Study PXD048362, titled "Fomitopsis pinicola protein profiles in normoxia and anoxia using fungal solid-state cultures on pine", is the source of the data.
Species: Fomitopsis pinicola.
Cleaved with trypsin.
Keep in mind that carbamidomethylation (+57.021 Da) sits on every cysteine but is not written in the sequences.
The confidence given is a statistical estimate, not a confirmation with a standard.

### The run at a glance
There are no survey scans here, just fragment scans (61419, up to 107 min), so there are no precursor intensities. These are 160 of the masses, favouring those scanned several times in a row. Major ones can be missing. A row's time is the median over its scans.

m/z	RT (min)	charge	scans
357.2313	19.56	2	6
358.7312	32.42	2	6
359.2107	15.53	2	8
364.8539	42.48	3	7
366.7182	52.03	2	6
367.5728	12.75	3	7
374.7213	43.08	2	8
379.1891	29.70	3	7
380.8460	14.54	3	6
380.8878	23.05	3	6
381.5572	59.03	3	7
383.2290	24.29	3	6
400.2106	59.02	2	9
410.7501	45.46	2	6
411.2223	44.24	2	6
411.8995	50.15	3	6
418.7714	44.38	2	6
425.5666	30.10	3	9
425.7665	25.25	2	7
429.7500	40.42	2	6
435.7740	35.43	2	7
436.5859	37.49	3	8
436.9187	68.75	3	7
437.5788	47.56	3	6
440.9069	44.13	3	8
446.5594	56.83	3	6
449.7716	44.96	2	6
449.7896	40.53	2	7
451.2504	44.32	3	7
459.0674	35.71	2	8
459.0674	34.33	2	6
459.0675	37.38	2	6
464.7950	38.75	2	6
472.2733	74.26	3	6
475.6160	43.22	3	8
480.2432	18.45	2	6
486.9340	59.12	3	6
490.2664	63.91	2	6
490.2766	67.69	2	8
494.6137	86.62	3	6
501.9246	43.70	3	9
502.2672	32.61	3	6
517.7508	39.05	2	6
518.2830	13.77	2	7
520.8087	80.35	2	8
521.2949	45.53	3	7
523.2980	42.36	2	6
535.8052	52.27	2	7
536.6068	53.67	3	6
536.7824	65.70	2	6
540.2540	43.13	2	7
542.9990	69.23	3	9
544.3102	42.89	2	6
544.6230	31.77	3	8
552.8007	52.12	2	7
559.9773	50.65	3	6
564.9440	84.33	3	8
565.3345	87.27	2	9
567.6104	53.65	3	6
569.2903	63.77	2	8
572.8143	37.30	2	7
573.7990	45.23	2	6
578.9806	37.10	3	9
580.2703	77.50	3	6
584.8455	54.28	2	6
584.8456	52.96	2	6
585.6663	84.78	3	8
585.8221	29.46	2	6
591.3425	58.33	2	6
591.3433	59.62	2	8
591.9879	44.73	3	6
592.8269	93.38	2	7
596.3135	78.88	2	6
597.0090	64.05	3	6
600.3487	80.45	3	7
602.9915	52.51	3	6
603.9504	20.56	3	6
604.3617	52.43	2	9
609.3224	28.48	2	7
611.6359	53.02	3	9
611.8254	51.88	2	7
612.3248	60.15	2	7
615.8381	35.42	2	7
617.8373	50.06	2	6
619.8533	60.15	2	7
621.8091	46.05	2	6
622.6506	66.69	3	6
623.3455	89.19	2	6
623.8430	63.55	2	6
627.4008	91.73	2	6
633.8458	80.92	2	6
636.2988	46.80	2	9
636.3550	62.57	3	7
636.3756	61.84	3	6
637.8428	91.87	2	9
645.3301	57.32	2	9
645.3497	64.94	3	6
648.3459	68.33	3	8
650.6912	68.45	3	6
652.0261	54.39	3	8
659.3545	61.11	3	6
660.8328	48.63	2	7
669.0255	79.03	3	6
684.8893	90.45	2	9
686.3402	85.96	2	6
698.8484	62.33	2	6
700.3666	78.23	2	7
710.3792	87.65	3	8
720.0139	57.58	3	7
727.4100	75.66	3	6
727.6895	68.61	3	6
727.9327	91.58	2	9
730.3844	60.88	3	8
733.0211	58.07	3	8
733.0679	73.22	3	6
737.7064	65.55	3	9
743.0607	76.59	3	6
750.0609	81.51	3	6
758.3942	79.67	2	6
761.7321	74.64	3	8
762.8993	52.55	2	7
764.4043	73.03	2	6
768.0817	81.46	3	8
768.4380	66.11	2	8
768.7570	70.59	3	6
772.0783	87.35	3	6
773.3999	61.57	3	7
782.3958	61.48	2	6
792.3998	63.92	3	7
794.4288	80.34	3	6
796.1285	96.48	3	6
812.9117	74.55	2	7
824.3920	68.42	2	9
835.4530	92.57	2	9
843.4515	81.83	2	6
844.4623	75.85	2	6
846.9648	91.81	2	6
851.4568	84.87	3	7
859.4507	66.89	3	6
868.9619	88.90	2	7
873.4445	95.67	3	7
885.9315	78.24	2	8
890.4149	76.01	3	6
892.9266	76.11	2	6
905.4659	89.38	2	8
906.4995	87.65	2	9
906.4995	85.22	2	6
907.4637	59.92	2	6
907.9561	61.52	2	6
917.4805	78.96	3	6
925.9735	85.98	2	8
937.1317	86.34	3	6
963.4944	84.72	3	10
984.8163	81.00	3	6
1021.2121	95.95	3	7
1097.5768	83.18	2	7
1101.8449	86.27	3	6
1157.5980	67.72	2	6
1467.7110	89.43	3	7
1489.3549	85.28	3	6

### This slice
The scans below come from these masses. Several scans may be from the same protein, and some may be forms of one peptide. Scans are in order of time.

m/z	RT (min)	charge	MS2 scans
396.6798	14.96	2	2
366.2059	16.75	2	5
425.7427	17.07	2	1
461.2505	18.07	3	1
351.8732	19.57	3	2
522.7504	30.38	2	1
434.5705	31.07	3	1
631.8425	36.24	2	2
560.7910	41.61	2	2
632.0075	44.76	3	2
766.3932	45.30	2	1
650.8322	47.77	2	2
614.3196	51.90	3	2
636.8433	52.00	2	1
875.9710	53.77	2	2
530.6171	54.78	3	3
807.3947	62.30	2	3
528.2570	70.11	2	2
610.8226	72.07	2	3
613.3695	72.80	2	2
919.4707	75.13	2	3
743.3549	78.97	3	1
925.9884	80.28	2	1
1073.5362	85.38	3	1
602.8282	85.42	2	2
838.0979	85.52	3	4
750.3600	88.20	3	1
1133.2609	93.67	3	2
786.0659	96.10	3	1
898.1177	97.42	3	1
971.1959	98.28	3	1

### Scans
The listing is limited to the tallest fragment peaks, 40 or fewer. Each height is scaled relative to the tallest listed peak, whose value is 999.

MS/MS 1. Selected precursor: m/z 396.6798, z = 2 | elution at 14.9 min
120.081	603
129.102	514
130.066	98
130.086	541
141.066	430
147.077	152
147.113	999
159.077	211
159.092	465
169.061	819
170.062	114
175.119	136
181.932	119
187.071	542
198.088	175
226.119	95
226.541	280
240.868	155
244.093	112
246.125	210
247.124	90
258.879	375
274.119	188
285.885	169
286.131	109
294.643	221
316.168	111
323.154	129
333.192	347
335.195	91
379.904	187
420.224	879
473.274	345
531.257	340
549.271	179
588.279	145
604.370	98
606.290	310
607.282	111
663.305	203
Top candidate: EGGESWK (very strong)
Peaks accounted for: y1-18 = 129.102, y1-17 = 130.086, y1 = 147.113, a2 = 159.077, imm(W) = 159.092, b2-18 = 169.061, b2-18 13C = 170.062, b2 = 187.071, b3 = 244.093, internal-SW-28 = 246.125, internal-SW = 274.119, y5-18^2 = 294.643, y2-17 = 316.168, y6-18^2 = 323.154, y2 = 333.192, y3 = 420.224, y4-18 = 531.257, y4 = 549.271, y5-18 = 588.279, y5 = 606.290, y6 = 663.305

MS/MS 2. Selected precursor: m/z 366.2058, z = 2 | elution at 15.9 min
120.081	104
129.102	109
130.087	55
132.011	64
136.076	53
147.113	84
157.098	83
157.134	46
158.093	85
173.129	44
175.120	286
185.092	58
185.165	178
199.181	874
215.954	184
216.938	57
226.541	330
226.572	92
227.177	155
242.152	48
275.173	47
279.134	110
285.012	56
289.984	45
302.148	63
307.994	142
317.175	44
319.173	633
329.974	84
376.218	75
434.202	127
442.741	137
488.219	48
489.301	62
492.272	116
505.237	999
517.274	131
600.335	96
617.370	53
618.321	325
Top candidate: LLADGSR (very strong)
Peaks accounted for: y1-17 = 158.093, y1 = 175.120, a2 = 199.181, b2 = 227.177, y3-17 = 302.148, y3 = 319.173, y4 = 434.202, y5-17 = 488.219, y5 = 505.237, y6 = 618.321

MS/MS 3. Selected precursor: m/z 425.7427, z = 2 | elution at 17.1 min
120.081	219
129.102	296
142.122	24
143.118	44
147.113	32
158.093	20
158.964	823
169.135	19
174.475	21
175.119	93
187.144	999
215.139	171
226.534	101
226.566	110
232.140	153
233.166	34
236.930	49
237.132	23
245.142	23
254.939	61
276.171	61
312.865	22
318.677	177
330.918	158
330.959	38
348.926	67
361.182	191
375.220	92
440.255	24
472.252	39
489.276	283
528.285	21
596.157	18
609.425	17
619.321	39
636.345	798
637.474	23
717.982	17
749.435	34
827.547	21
Top candidate: TLFKEGR (very strong)
Peaks accounted for: imm(F) = 120.081, y1-17 = 158.093, y1 = 175.119, a2 = 187.144, b2 = 215.139, y2 = 232.140, y4^2 = 245.142, internal-FK = 276.171, y5^2 = 318.677, y3 = 361.182, y6^2 = 375.220, y4-17 = 472.252, y4 = 489.276, y5-17 = 619.321, y5 = 636.345, y6 = 749.435

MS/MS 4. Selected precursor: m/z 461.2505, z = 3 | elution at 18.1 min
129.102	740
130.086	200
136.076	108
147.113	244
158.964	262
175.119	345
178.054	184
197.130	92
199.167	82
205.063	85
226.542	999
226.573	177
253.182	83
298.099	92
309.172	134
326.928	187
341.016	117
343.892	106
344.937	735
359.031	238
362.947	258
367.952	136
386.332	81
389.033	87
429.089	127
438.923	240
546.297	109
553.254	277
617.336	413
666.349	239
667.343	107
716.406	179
Top candidate: HCVVGIVANEKR (very strong)
Peaks accounted for: y1 = 175.119, b2 = 298.099, y5^2 = 309.172, y4 = 546.297, b5 = 553.254, y5 = 617.336, b6 = 666.349, y6 = 716.406

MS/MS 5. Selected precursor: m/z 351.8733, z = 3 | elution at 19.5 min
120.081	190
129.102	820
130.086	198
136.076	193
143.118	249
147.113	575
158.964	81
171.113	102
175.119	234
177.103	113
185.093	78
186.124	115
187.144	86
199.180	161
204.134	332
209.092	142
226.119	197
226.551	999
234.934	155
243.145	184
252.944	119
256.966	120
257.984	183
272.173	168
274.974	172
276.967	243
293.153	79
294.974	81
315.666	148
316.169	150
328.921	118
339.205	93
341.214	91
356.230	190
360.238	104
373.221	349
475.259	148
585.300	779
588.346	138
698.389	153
Top candidate: LNKLPDTPR (very strong)
Peaks accounted for: y1 = 175.119, y2 = 272.173, y5^2 = 293.153, b3-17 = 339.205, b3 = 356.230, y3 = 373.221, y5 = 585.300, y6 = 698.389

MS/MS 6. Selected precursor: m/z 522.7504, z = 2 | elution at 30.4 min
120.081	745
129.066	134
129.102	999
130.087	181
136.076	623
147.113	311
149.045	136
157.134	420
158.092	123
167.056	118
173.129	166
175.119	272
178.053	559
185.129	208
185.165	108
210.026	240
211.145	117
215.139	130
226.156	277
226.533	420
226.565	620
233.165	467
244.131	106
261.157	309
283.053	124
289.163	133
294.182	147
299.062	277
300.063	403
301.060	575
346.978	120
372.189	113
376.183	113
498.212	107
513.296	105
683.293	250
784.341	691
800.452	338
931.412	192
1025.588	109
Top candidate: IFTNAYCR (very strong)
Peaks accounted for: imm(F) = 120.081, imm(Y) = 136.076, y1-17 = 158.092, y1 = 175.119, a2 = 233.165, b2 = 261.157, y3 = 498.212, y5 = 683.293, y6 = 784.341, y7 = 931.412

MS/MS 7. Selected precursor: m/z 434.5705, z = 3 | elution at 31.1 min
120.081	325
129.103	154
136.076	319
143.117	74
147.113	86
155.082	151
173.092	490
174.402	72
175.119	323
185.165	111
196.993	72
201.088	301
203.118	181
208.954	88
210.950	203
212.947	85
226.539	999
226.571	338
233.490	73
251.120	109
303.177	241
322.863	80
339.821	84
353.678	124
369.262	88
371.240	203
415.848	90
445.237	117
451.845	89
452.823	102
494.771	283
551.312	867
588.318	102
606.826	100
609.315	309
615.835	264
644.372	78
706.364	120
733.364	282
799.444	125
Top candidate: AELVRPFGEQR (very strong)
Peaks accounted for: imm(F) = 120.081, a2 = 173.092, y1 = 175.119, b2 = 201.088, y2 = 303.177, internal-LVR = 369.262, y7^2 = 445.237, y8^2 = 494.771, y9^2 = 551.312, y10-18^2 = 606.826, y10^2 = 615.835, y6 = 733.364

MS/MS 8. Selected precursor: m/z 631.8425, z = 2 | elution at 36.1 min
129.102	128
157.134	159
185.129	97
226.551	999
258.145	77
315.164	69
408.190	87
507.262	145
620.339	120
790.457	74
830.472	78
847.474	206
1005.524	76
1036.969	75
Top candidate: SGLGTGAVIVM[Oxidation]NK (very strong)
Peaks accounted for: y1-18 = 129.102, b3 = 258.145, b4 = 315.164, y3 = 408.190, y4 = 507.262, y5 = 620.339, y7 = 790.457, y8 = 847.474, y10 = 1005.524

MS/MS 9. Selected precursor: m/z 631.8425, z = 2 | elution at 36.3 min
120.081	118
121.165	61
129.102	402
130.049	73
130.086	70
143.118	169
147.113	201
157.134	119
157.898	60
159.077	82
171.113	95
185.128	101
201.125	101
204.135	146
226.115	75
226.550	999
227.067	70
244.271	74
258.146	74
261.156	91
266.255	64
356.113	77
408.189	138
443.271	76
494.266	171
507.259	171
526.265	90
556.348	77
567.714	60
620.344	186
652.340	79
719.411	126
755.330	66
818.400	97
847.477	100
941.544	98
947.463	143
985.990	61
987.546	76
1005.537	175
Same precursor as scan 8 and at about the same time. Shared peaks include scan 8's b3, y3, y4, y5, y8 and y10.
Top candidate: SGLGTGAVIVM[Oxidation]NK (very strong)
Peaks accounted for: y1-18 = 129.102, y1-17 = 130.086, y1 = 147.113, b3 = 258.146, y2 = 261.156, y3 = 408.189, y10-18^2 = 494.266, y4 = 507.259, b7-18 = 526.265, y5-64 = 556.348, y5 = 620.344, y6 = 719.411, y8 = 847.477, y10-64 = 941.544, y10 = 1005.537

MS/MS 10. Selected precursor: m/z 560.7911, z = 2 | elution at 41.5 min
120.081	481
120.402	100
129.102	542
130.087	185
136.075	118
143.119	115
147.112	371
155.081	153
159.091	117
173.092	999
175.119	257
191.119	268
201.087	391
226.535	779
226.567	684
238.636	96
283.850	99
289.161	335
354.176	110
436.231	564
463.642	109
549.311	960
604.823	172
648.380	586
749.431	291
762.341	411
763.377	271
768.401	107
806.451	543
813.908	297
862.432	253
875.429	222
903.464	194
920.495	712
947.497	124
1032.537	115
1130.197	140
Top candidate: AENGTVLFGGR (very strong)
Peaks accounted for: imm(F) = 120.081, a2 = 173.092, y1 = 175.119, b2 = 201.087, y3 = 289.161, y4 = 436.231, y5 = 549.311, y6 = 648.380, y7 = 749.431, y8 = 806.451, y9-17 = 903.464, y9 = 920.495

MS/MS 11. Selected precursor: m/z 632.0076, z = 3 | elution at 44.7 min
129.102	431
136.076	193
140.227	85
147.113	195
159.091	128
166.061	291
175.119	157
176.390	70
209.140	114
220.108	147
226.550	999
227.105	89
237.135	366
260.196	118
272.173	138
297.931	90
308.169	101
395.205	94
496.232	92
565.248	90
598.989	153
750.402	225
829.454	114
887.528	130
Top candidate: VHASPEEEKVQTLWLK (strong)
Peaks accounted for: y1-18 = 129.102, y1 = 147.113, imm(W) = 159.091, a2 = 209.140, b2 = 237.135, y2 = 260.196, b3 = 308.169, b4 = 395.205, y12^2 = 750.402, y14^2 = 829.454, y7 = 887.528

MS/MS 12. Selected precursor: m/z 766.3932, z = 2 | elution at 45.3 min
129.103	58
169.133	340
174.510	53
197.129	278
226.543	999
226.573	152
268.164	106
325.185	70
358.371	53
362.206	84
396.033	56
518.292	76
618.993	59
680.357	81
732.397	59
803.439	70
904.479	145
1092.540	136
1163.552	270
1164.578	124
Top candidate: TAPVAGMTAVDGVSAGK (very strong)
Peaks accounted for: y1-18 = 129.103, y4 = 362.206, y6 = 518.292, y15^2 = 680.357, y8 = 732.397, y9 = 803.439, y10 = 904.479, y12 = 1092.540

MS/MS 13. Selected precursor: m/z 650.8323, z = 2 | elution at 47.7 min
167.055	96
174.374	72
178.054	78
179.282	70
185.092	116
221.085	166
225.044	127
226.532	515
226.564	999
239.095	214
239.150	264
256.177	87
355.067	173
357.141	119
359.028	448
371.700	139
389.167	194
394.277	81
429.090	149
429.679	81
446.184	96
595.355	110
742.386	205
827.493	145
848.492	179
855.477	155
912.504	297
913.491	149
Top candidate: VRPELM[Oxidation]LGPSDA (strong)
Peaks accounted for: b2-17 = 239.150, b2 = 256.177, internal-GPSD = 357.141, b6^2 = 371.700, y4 = 389.167, y5 = 446.184, b5 = 595.355, b6 = 742.386, b7 = 855.477, b8 = 912.504

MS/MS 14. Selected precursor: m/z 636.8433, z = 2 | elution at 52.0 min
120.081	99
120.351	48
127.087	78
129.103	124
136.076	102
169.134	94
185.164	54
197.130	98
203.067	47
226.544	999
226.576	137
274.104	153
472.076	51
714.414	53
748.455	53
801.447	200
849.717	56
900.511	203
Top candidate: SDAVVSVLPTER (strong)
Peaks accounted for: b2 = 203.067, b3 = 274.104, y6 = 714.414, y7 = 801.447, y8 = 900.511

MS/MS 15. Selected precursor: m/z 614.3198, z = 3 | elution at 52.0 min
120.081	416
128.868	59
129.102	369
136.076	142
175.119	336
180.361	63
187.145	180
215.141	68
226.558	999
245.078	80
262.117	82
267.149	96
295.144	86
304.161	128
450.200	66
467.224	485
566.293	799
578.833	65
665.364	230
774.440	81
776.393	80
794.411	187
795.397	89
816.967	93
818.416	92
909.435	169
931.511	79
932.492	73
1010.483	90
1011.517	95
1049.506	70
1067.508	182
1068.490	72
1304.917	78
Top candidate: VKTLNFAGTDEVVYER (very strong)
Peaks accounted for: imm(F) = 120.081, imm(Y) = 136.076, y1 = 175.119, internal-TL-28 = 187.145, internal-TL = 215.141, internal-DE = 245.078, internal-NF = 262.117, y2 = 304.161, y3-17 = 450.200, y3 = 467.224, y4 = 566.293, y5 = 665.364, b7 = 774.440, y6-18 = 776.393, y6 = 794.411, y7 = 909.435, y8 = 1010.483, y9-18 = 1049.506, y9 = 1067.508

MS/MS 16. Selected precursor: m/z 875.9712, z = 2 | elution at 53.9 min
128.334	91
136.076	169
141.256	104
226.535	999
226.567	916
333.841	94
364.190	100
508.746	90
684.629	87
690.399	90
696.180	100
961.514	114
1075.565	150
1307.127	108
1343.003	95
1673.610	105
Top candidate: LSYLAQGGTAVGTGLNTK (weak)
Peaks accounted for: imm(Y) = 136.076, b3 = 364.190, y10 = 961.514, y12 = 1075.565

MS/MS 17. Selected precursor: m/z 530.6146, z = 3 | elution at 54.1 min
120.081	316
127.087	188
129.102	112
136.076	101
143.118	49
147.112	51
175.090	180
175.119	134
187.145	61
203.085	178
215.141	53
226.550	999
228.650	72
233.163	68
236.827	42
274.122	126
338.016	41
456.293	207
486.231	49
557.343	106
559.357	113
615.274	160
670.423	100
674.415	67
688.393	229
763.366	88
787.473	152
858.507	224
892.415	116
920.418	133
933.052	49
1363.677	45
Top candidate: RAEEEFSALTPLAR (strong)
Peaks accounted for: imm(F) = 120.081, y1 = 175.119, y4^2 = 228.650, y4 = 456.293, b4 = 486.231, y5 = 557.343, b5 = 615.274, y6 = 670.423, a8 = 892.415, b8 = 920.418
Apparently also in the isolation window: AMAVELSIAR (2+, m/z 530.80): b2 = 203.085, b3 = 274.122, y5 = 559.357, y7 = 787.473, y8 = 858.507

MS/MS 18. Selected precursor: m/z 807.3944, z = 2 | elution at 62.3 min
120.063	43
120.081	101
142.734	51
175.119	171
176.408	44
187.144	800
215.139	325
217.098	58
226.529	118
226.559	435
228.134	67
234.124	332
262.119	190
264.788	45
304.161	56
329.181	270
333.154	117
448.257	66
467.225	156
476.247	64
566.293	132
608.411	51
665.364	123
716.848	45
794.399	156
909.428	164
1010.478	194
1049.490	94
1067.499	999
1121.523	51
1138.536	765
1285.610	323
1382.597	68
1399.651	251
Compared with scan 15, this peptide measures about 227.16 Da lighter. Shared peaks include scan 15's y2, y3, y4, y5, y6, y7, y8 and y9.
Top candidate: TLNFAGTDEVVYER (very strong)
Peaks accounted for: imm(F) = 120.081, y1 = 175.119, a2 = 187.144, b2 = 215.139, internal-LN = 228.134, internal-NF-28 = 234.124, internal-NF = 262.119, y2 = 304.161, b3 = 329.181, internal-NFA = 333.154, a4 = 448.257, y3 = 467.225, b4 = 476.247, y4 = 566.293, y5 = 665.364, y6 = 794.399, y7 = 909.428, y8 = 1010.478, y9-18 = 1049.490, y9 = 1067.499, y10-17 = 1121.523, y10 = 1138.536, y11 = 1285.610, y12 = 1399.651

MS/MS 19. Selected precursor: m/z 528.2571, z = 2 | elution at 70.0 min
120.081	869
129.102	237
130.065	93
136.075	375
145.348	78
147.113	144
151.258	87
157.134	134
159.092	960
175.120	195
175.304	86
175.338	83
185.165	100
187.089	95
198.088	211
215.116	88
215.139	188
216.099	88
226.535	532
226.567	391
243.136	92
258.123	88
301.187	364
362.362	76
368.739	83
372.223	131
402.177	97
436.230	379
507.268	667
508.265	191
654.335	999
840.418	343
Top candidate: GSAWFAGFGR (very strong)
Peaks accounted for: imm(F) = 120.081, imm(W) = 159.092, y1 = 175.120, b3-18 = 198.088, y2-17 = 215.116, b3 = 216.099, internal-AW = 258.123, b4 = 402.177, y4 = 436.230, y5 = 507.268, y6 = 654.335, y7 = 840.418

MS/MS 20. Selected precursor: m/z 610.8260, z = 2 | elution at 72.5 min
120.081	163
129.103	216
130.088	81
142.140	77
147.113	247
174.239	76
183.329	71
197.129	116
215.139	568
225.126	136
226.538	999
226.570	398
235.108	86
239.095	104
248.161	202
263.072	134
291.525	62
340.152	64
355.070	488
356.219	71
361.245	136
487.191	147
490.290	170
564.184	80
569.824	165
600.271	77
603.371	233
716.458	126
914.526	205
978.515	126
Top candidate: EIDM[Oxidation]LLELTK (very strong)
Peaks accounted for: y1-18 = 129.103, y1-17 = 130.088, y1 = 147.113, a2 = 215.139, b2-18 = 225.126, y2 = 248.161, b3-18 = 340.152, internal-LLE = 356.219, y3 = 361.245, b4-18 = 487.191, y4 = 490.290, b5-18 = 600.271, y5 = 603.371, y6 = 716.458, y8-64 = 914.526, y8 = 978.515

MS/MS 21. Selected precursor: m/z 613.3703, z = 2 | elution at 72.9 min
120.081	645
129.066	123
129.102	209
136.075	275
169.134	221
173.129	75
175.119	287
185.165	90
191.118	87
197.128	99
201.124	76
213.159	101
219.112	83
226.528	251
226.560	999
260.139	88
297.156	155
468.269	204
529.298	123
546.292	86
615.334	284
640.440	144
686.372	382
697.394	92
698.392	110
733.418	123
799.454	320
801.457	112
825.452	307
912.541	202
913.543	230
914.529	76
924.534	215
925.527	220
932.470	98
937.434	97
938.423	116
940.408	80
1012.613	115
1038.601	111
Top candidate: none found

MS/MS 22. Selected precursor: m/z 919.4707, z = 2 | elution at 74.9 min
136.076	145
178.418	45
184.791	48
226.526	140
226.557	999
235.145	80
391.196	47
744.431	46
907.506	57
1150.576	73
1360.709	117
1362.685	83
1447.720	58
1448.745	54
Top candidate: YVQSPLNEYAALGGDIK (strong)
Peaks accounted for: imm(Y) = 136.076, a2 = 235.145, b3 = 391.196, y8 = 744.431, y9 = 907.506, y11 = 1150.576, y13 = 1360.709, y14 = 1447.720

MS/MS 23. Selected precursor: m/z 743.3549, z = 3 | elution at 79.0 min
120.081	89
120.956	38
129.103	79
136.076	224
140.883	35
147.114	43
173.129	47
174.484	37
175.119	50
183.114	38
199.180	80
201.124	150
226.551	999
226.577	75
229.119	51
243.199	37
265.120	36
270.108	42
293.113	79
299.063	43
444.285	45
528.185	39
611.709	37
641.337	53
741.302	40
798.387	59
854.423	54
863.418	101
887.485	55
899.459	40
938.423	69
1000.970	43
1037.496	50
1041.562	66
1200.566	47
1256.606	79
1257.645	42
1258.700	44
Top candidate: EVYELLSGHYVEDDVASFR (strong)
Peaks accounted for: imm(F) = 120.081, imm(Y) = 136.076, y1 = 175.119, a2 = 201.124, b2 = 229.119, y15^2 = 854.423, y8 = 938.423, y9 = 1037.496, y10 = 1200.566

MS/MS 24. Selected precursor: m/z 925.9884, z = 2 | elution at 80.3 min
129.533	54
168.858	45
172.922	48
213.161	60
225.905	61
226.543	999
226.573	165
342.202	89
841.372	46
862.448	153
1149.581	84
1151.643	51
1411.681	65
Top candidate: LVEVNFTSVPSSMTLAR (strong)
Peaks accounted for: b2 = 213.161, b3 = 342.202, y8 = 862.448, y11 = 1149.581

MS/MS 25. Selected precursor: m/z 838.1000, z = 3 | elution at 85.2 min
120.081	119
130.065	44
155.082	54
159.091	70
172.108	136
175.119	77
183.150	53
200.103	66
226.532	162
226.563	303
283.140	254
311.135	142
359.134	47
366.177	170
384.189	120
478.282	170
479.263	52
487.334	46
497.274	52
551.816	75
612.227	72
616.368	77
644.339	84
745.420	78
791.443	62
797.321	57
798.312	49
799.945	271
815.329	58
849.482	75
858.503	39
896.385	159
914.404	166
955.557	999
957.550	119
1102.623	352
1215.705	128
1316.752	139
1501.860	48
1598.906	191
Top candidate: QAQEDGWVPGQTLFPIEEAIKR (very strong)
Peaks accounted for: imm(F) = 120.081, internal-PG = 155.082, imm(W) = 159.091, a2 = 172.108, y1 = 175.119, b2 = 200.103, internal-PGQ = 283.140, b3-17 = 311.135, internal-DGW = 359.134, internal-PGQT = 384.189, y8^2 = 478.282, y4 = 487.334, internal-PGQTL = 497.274, y9^2 = 551.816, b6-17 = 612.227, internal-PGQTLF = 644.339, y6 = 745.420, y14-17^2 = 791.443, b7-18 = 797.321, b7-17 = 798.312, y14^2 = 799.945, b7 = 815.329, y15^2 = 849.482, y7 = 858.503, b8-18 = 896.385, b8 = 914.404, y8 = 955.557, y9 = 1102.623, y10 = 1215.705, y11 = 1316.752

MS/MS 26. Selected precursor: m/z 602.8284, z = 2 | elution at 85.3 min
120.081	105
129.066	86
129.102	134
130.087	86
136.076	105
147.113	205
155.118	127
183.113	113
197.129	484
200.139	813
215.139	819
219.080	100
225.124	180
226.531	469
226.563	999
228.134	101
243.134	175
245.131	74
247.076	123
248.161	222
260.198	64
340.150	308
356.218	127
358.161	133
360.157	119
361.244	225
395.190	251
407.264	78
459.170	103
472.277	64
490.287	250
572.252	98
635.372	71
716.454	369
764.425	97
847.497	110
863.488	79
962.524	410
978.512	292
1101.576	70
Compared with scan 20, this peptide measures about 16.00 Da lighter. Recurring here: that scan's y1, y2, y3, y4 and y6. Moved by the same mass: scan 20's y8 to 962.524.
Top candidate: EIDMLLELTK (very strong)
Peaks accounted for: y1-18 = 129.102, y1-17 = 130.087, y1 = 147.113, a2 = 215.139, internal-DM-28 = 219.080, b2-18 = 225.124, b2 = 243.134, internal-ML = 245.131, internal-DM = 247.076, y2 = 248.161, b3-18 = 340.150, internal-LLE = 356.218, b3 = 358.161, internal-IDM = 360.157, y3 = 361.244, y4-18 = 472.277, y4 = 490.287, y6 = 716.454, y7 = 847.497, y8 = 962.524
Apparently also in the isolation window: NIDVEDLFIK (2+, m/z 603.32): b2 = 228.134, y2 = 260.198, y3 = 407.264, y5 = 635.372, y7 = 863.488, y8 = 978.512

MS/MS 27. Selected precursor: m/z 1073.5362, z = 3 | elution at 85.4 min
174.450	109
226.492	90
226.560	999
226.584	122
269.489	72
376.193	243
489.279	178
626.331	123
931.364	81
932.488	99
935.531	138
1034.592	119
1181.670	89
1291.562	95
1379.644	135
Top candidate: LLDHFPLVVFQTGSGTQSNMNTNEVISNR (strong)
Peaks accounted for: y3 = 376.193, y4 = 489.279, b5 = 626.331, y8 = 932.488, b8 = 935.531, b9 = 1034.592, b10 = 1181.670

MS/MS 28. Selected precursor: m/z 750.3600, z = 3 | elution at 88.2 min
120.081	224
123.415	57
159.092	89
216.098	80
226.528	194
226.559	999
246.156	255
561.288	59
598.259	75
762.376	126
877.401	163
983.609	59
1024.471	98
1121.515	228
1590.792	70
Top candidate: VGFLNPAWNEPFDSNTVDAR (strong)
Peaks accounted for: imm(F) = 120.081, imm(W) = 159.092, internal-NT = 216.098, y2 = 246.156, internal-PAWNE = 598.259, y7 = 762.376, y8 = 877.401, y9 = 1024.471, y10 = 1121.515

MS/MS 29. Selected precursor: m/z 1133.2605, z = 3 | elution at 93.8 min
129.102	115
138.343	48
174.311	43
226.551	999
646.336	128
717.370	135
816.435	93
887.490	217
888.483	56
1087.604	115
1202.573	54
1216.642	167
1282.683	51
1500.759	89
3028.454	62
Top candidate: LKPPFPADVGLFGCPTTVANVETVAVAPTICR (weak)
Peaks accounted for: y5 = 646.336, y6 = 717.370, y7 = 816.435, y8 = 887.490, y10 = 1087.604, y11 = 1216.642, b25-18^2 = 1282.683, y14 = 1500.759

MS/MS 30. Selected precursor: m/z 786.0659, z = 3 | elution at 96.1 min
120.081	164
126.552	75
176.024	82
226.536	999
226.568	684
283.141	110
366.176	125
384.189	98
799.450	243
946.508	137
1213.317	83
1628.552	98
Top candidate: QAQEDGWVPGQTLFPIEEAIK (weak)
Peaks accounted for: imm(F) = 120.081, y7 = 799.450, y8 = 946.508

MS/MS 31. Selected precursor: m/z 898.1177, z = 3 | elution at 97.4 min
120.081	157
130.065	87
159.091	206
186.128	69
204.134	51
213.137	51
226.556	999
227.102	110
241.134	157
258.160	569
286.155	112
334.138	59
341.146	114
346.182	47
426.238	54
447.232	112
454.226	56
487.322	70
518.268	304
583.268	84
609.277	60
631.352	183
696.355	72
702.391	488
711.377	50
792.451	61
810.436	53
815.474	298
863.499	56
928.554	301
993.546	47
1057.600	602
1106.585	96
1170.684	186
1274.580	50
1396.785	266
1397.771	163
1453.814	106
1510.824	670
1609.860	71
Top candidate: GEFFQEASHLQQAINEAYAAGLIGK (strong)
Peaks accounted for: imm(F) = 120.081, y2 = 204.134, b3 = 334.138, y5 = 487.322, b5 = 609.277, y8 = 792.451, y9 = 863.499, y11 = 1106.585, b11 = 1274.580
Apparently also in the isolation window: WVGGPEIELIAIATNGR (2+, m/z 898.49): b2 = 286.155, y3 = 346.182, y4 = 447.232, y5 = 518.268, y6 = 631.352, y7 = 702.391, y8 = 815.474, y9 = 928.554, y10 = 1057.600, y11 = 1170.684, y13 = 1396.785, y15 = 1510.824

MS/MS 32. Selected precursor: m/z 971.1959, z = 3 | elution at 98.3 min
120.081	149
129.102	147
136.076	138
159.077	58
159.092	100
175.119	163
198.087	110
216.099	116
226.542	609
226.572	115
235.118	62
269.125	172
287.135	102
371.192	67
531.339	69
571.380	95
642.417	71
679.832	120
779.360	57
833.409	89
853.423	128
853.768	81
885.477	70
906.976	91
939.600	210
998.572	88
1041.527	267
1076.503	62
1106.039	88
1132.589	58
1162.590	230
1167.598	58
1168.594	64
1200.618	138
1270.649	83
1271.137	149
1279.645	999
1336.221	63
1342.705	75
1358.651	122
Top candidate: RGTIVMNLLSDAAQSQTWPTVAPLITK (weak)
Peaks accounted for: y1-18 = 129.102, imm(W) = 159.092, y5 = 571.380, y6 = 642.417, y9 = 939.600, b9 = 998.572, b22-17^2 = 1162.590, b11 = 1200.618, b13 = 1342.705

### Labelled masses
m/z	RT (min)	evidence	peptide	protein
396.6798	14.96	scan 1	EGGESWK	Ketol-acid reductoisomerase, mitochondrial (S8E2N2)
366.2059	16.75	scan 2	LLADGSR	fumarate hydratase (S8EGJ3)
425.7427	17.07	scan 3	TLFKEGR	Ketol-acid reductoisomerase, mitochondrial (S8E2N2)
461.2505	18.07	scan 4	HCVVGIVANEKR	fumarate hydratase (S8EGJ3)
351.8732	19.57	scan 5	LNKLPDTPR	Glycylpeptide N-tetradecanoyltransferase (S8F0T4)
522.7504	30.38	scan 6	IFTNAYCR	NADH dehydrogenase [ubiquinone] flavoprotein 1, mitochondrial (S8DMC4)
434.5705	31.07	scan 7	AELVRPFGEQR	Transcription elongation factor Spt6 (S8E185)
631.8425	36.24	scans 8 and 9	SGLGTGAVIVM[Oxidation]NK	NADH dehydrogenase [ubiquinone] flavoprotein 1, mitochondrial (S8DMC4)
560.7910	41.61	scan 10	AENGTVLFGGR	NADH dehydrogenase [ubiquinone] flavoprotein 1, mitochondrial (S8DMC4)
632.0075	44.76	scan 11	VHASPEEEKVQTLWLK	Metal-dependent protein hydrolase (S8EGS1)
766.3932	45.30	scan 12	TAPVAGMTAVDGVSAGK	Glycylpeptide N-tetradecanoyltransferase (S8F0T4)
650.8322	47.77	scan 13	VRPELM[Oxidation]LGPSDA	fumarate hydratase (S8EGJ3)
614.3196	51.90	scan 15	VKTLNFAGTDEVVYER	Ketol-acid reductoisomerase, mitochondrial (S8E2N2)
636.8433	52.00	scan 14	SDAVVSVLPTER	Transcription elongation factor Spt6 (S8E185)
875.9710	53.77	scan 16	LSYLAQGGTAVGTGLNTK (uncertain)	fumarate hydratase (S8EGJ3), if the peptide is right
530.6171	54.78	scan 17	RAEEEFSALTPLAR	Transcription elongation factor Spt6 (S8E185)
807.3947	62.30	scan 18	TLNFAGTDEVVYER	Ketol-acid reductoisomerase, mitochondrial (S8E2N2)
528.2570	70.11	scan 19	GSAWFAGFGR	NADH dehydrogenase [ubiquinone] flavoprotein 1, mitochondrial (S8DMC4)
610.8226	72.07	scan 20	EIDM[Oxidation]LLELTK	NADH dehydrogenase [ubiquinone] flavoprotein 1, mitochondrial (S8DMC4)
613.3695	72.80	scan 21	unknown	-
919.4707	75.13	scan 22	YVQSPLNEYAALGGDIK	Transcription elongation factor Spt6 (S8E185)
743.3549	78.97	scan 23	EVYELLSGHYVEDDVASFR	Glycylpeptide N-tetradecanoyltransferase (S8F0T4)
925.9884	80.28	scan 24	LVEVNFTSVPSSMTLAR	Glycylpeptide N-tetradecanoyltransferase (S8F0T4)
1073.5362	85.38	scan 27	LLDHFPLVVFQTGSGTQSNMNTNEVISNR	fumarate hydratase (S8EGJ3)
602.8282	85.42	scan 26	EIDMLLELTK	NADH dehydrogenase [ubiquinone] flavoprotein 1, mitochondrial (S8DMC4)
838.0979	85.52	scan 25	QAQEDGWVPGQTLFPIEEAIKR	Ketol-acid reductoisomerase, mitochondrial (S8E2N2)
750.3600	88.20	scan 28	VGFLNPAWNEPFDSNTVDAR	Metal-dependent protein hydrolase (S8EGS1)
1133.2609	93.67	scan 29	LKPPFPADVGLFGCPTTVANVETVAVAPTICR (uncertain)	NADH dehydrogenase [ubiquinone] flavoprotein 1, mitochondrial (S8DMC4), if the peptide is right
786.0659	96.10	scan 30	QAQEDGWVPGQTLFPIEEAIK (uncertain)	Ketol-acid reductoisomerase, mitochondrial (S8E2N2), if the peptide is right
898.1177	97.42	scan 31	GEFFQEASHLQQAINEAYAAGLIGK	NADH dehydrogenase [ubiquinone] flavoprotein 1, mitochondrial (S8DMC4)
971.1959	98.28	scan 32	RGTIVMNLLSDAAQSQTWPTVAPLITK (uncertain)	Ketol-acid reductoisomerase, mitochondrial (S8E2N2), if the peptide is right

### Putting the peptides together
- Scans 1, 3, 15, 18 and 25: 5 peptides of Ketol-acid reductoisomerase, mitochondrial (FOMPIDRAFT_1024953, S8E2N2, Fomitopsis schrenkii). These scans cover residues 56-71, 117-145 and 213-219 of its 404 residues. Scans 30 and 32 may belong here too.
- Scans 2, 4, 13 and 27: 4 peptides of fumarate hydratase (FOMPIDRAFT_1021913, S8EGJ3, Fomitopsis schrenkii). These scans cover residues 88-116, 378-384, 389-400 and 457-468 of its 468 residues. Scan 16 may belong here too.
- Scans 5, 12, 23 and 24: 4 peptides of Glycylpeptide N-tetradecanoyltransferase (FOMPIDRAFT_1032890, S8F0T4, Fomitopsis schrenkii). These scans cover residues 189-207, 324-340, 344-352 and 533-549 of its 556 residues.
- Scans 6, 8, 9, 10, 19, 20, 26 and 31: 6 peptides of NADH dehydrogenase [ubiquinone] flavoprotein 1, mitochondrial (FOMPIDRAFT_1026132, S8DMC4, Fomitopsis schrenkii). These scans cover residues 43-50, 165-189, 263-272, 352-364, 413-422 and 460-470 of its 498 residues. Scan 29 may belong here too.
- Scans 7, 14, 17 and 22: 4 peptides of Transcription elongation factor Spt6 (FOMPIDRAFT_1024572, S8E185, Fomitopsis schrenkii). These scans cover residues 595-606, 861-874, 882-898 and 1100-1110 of its 1559 residues.
- Scans 11 and 28: 2 peptides of Metal-dependent protein hydrolase (FOMPIDRAFT_1021967, S8EGS1, Fomitopsis schrenkii). These scans cover residues 121-136 and 173-192 of its 348 residues.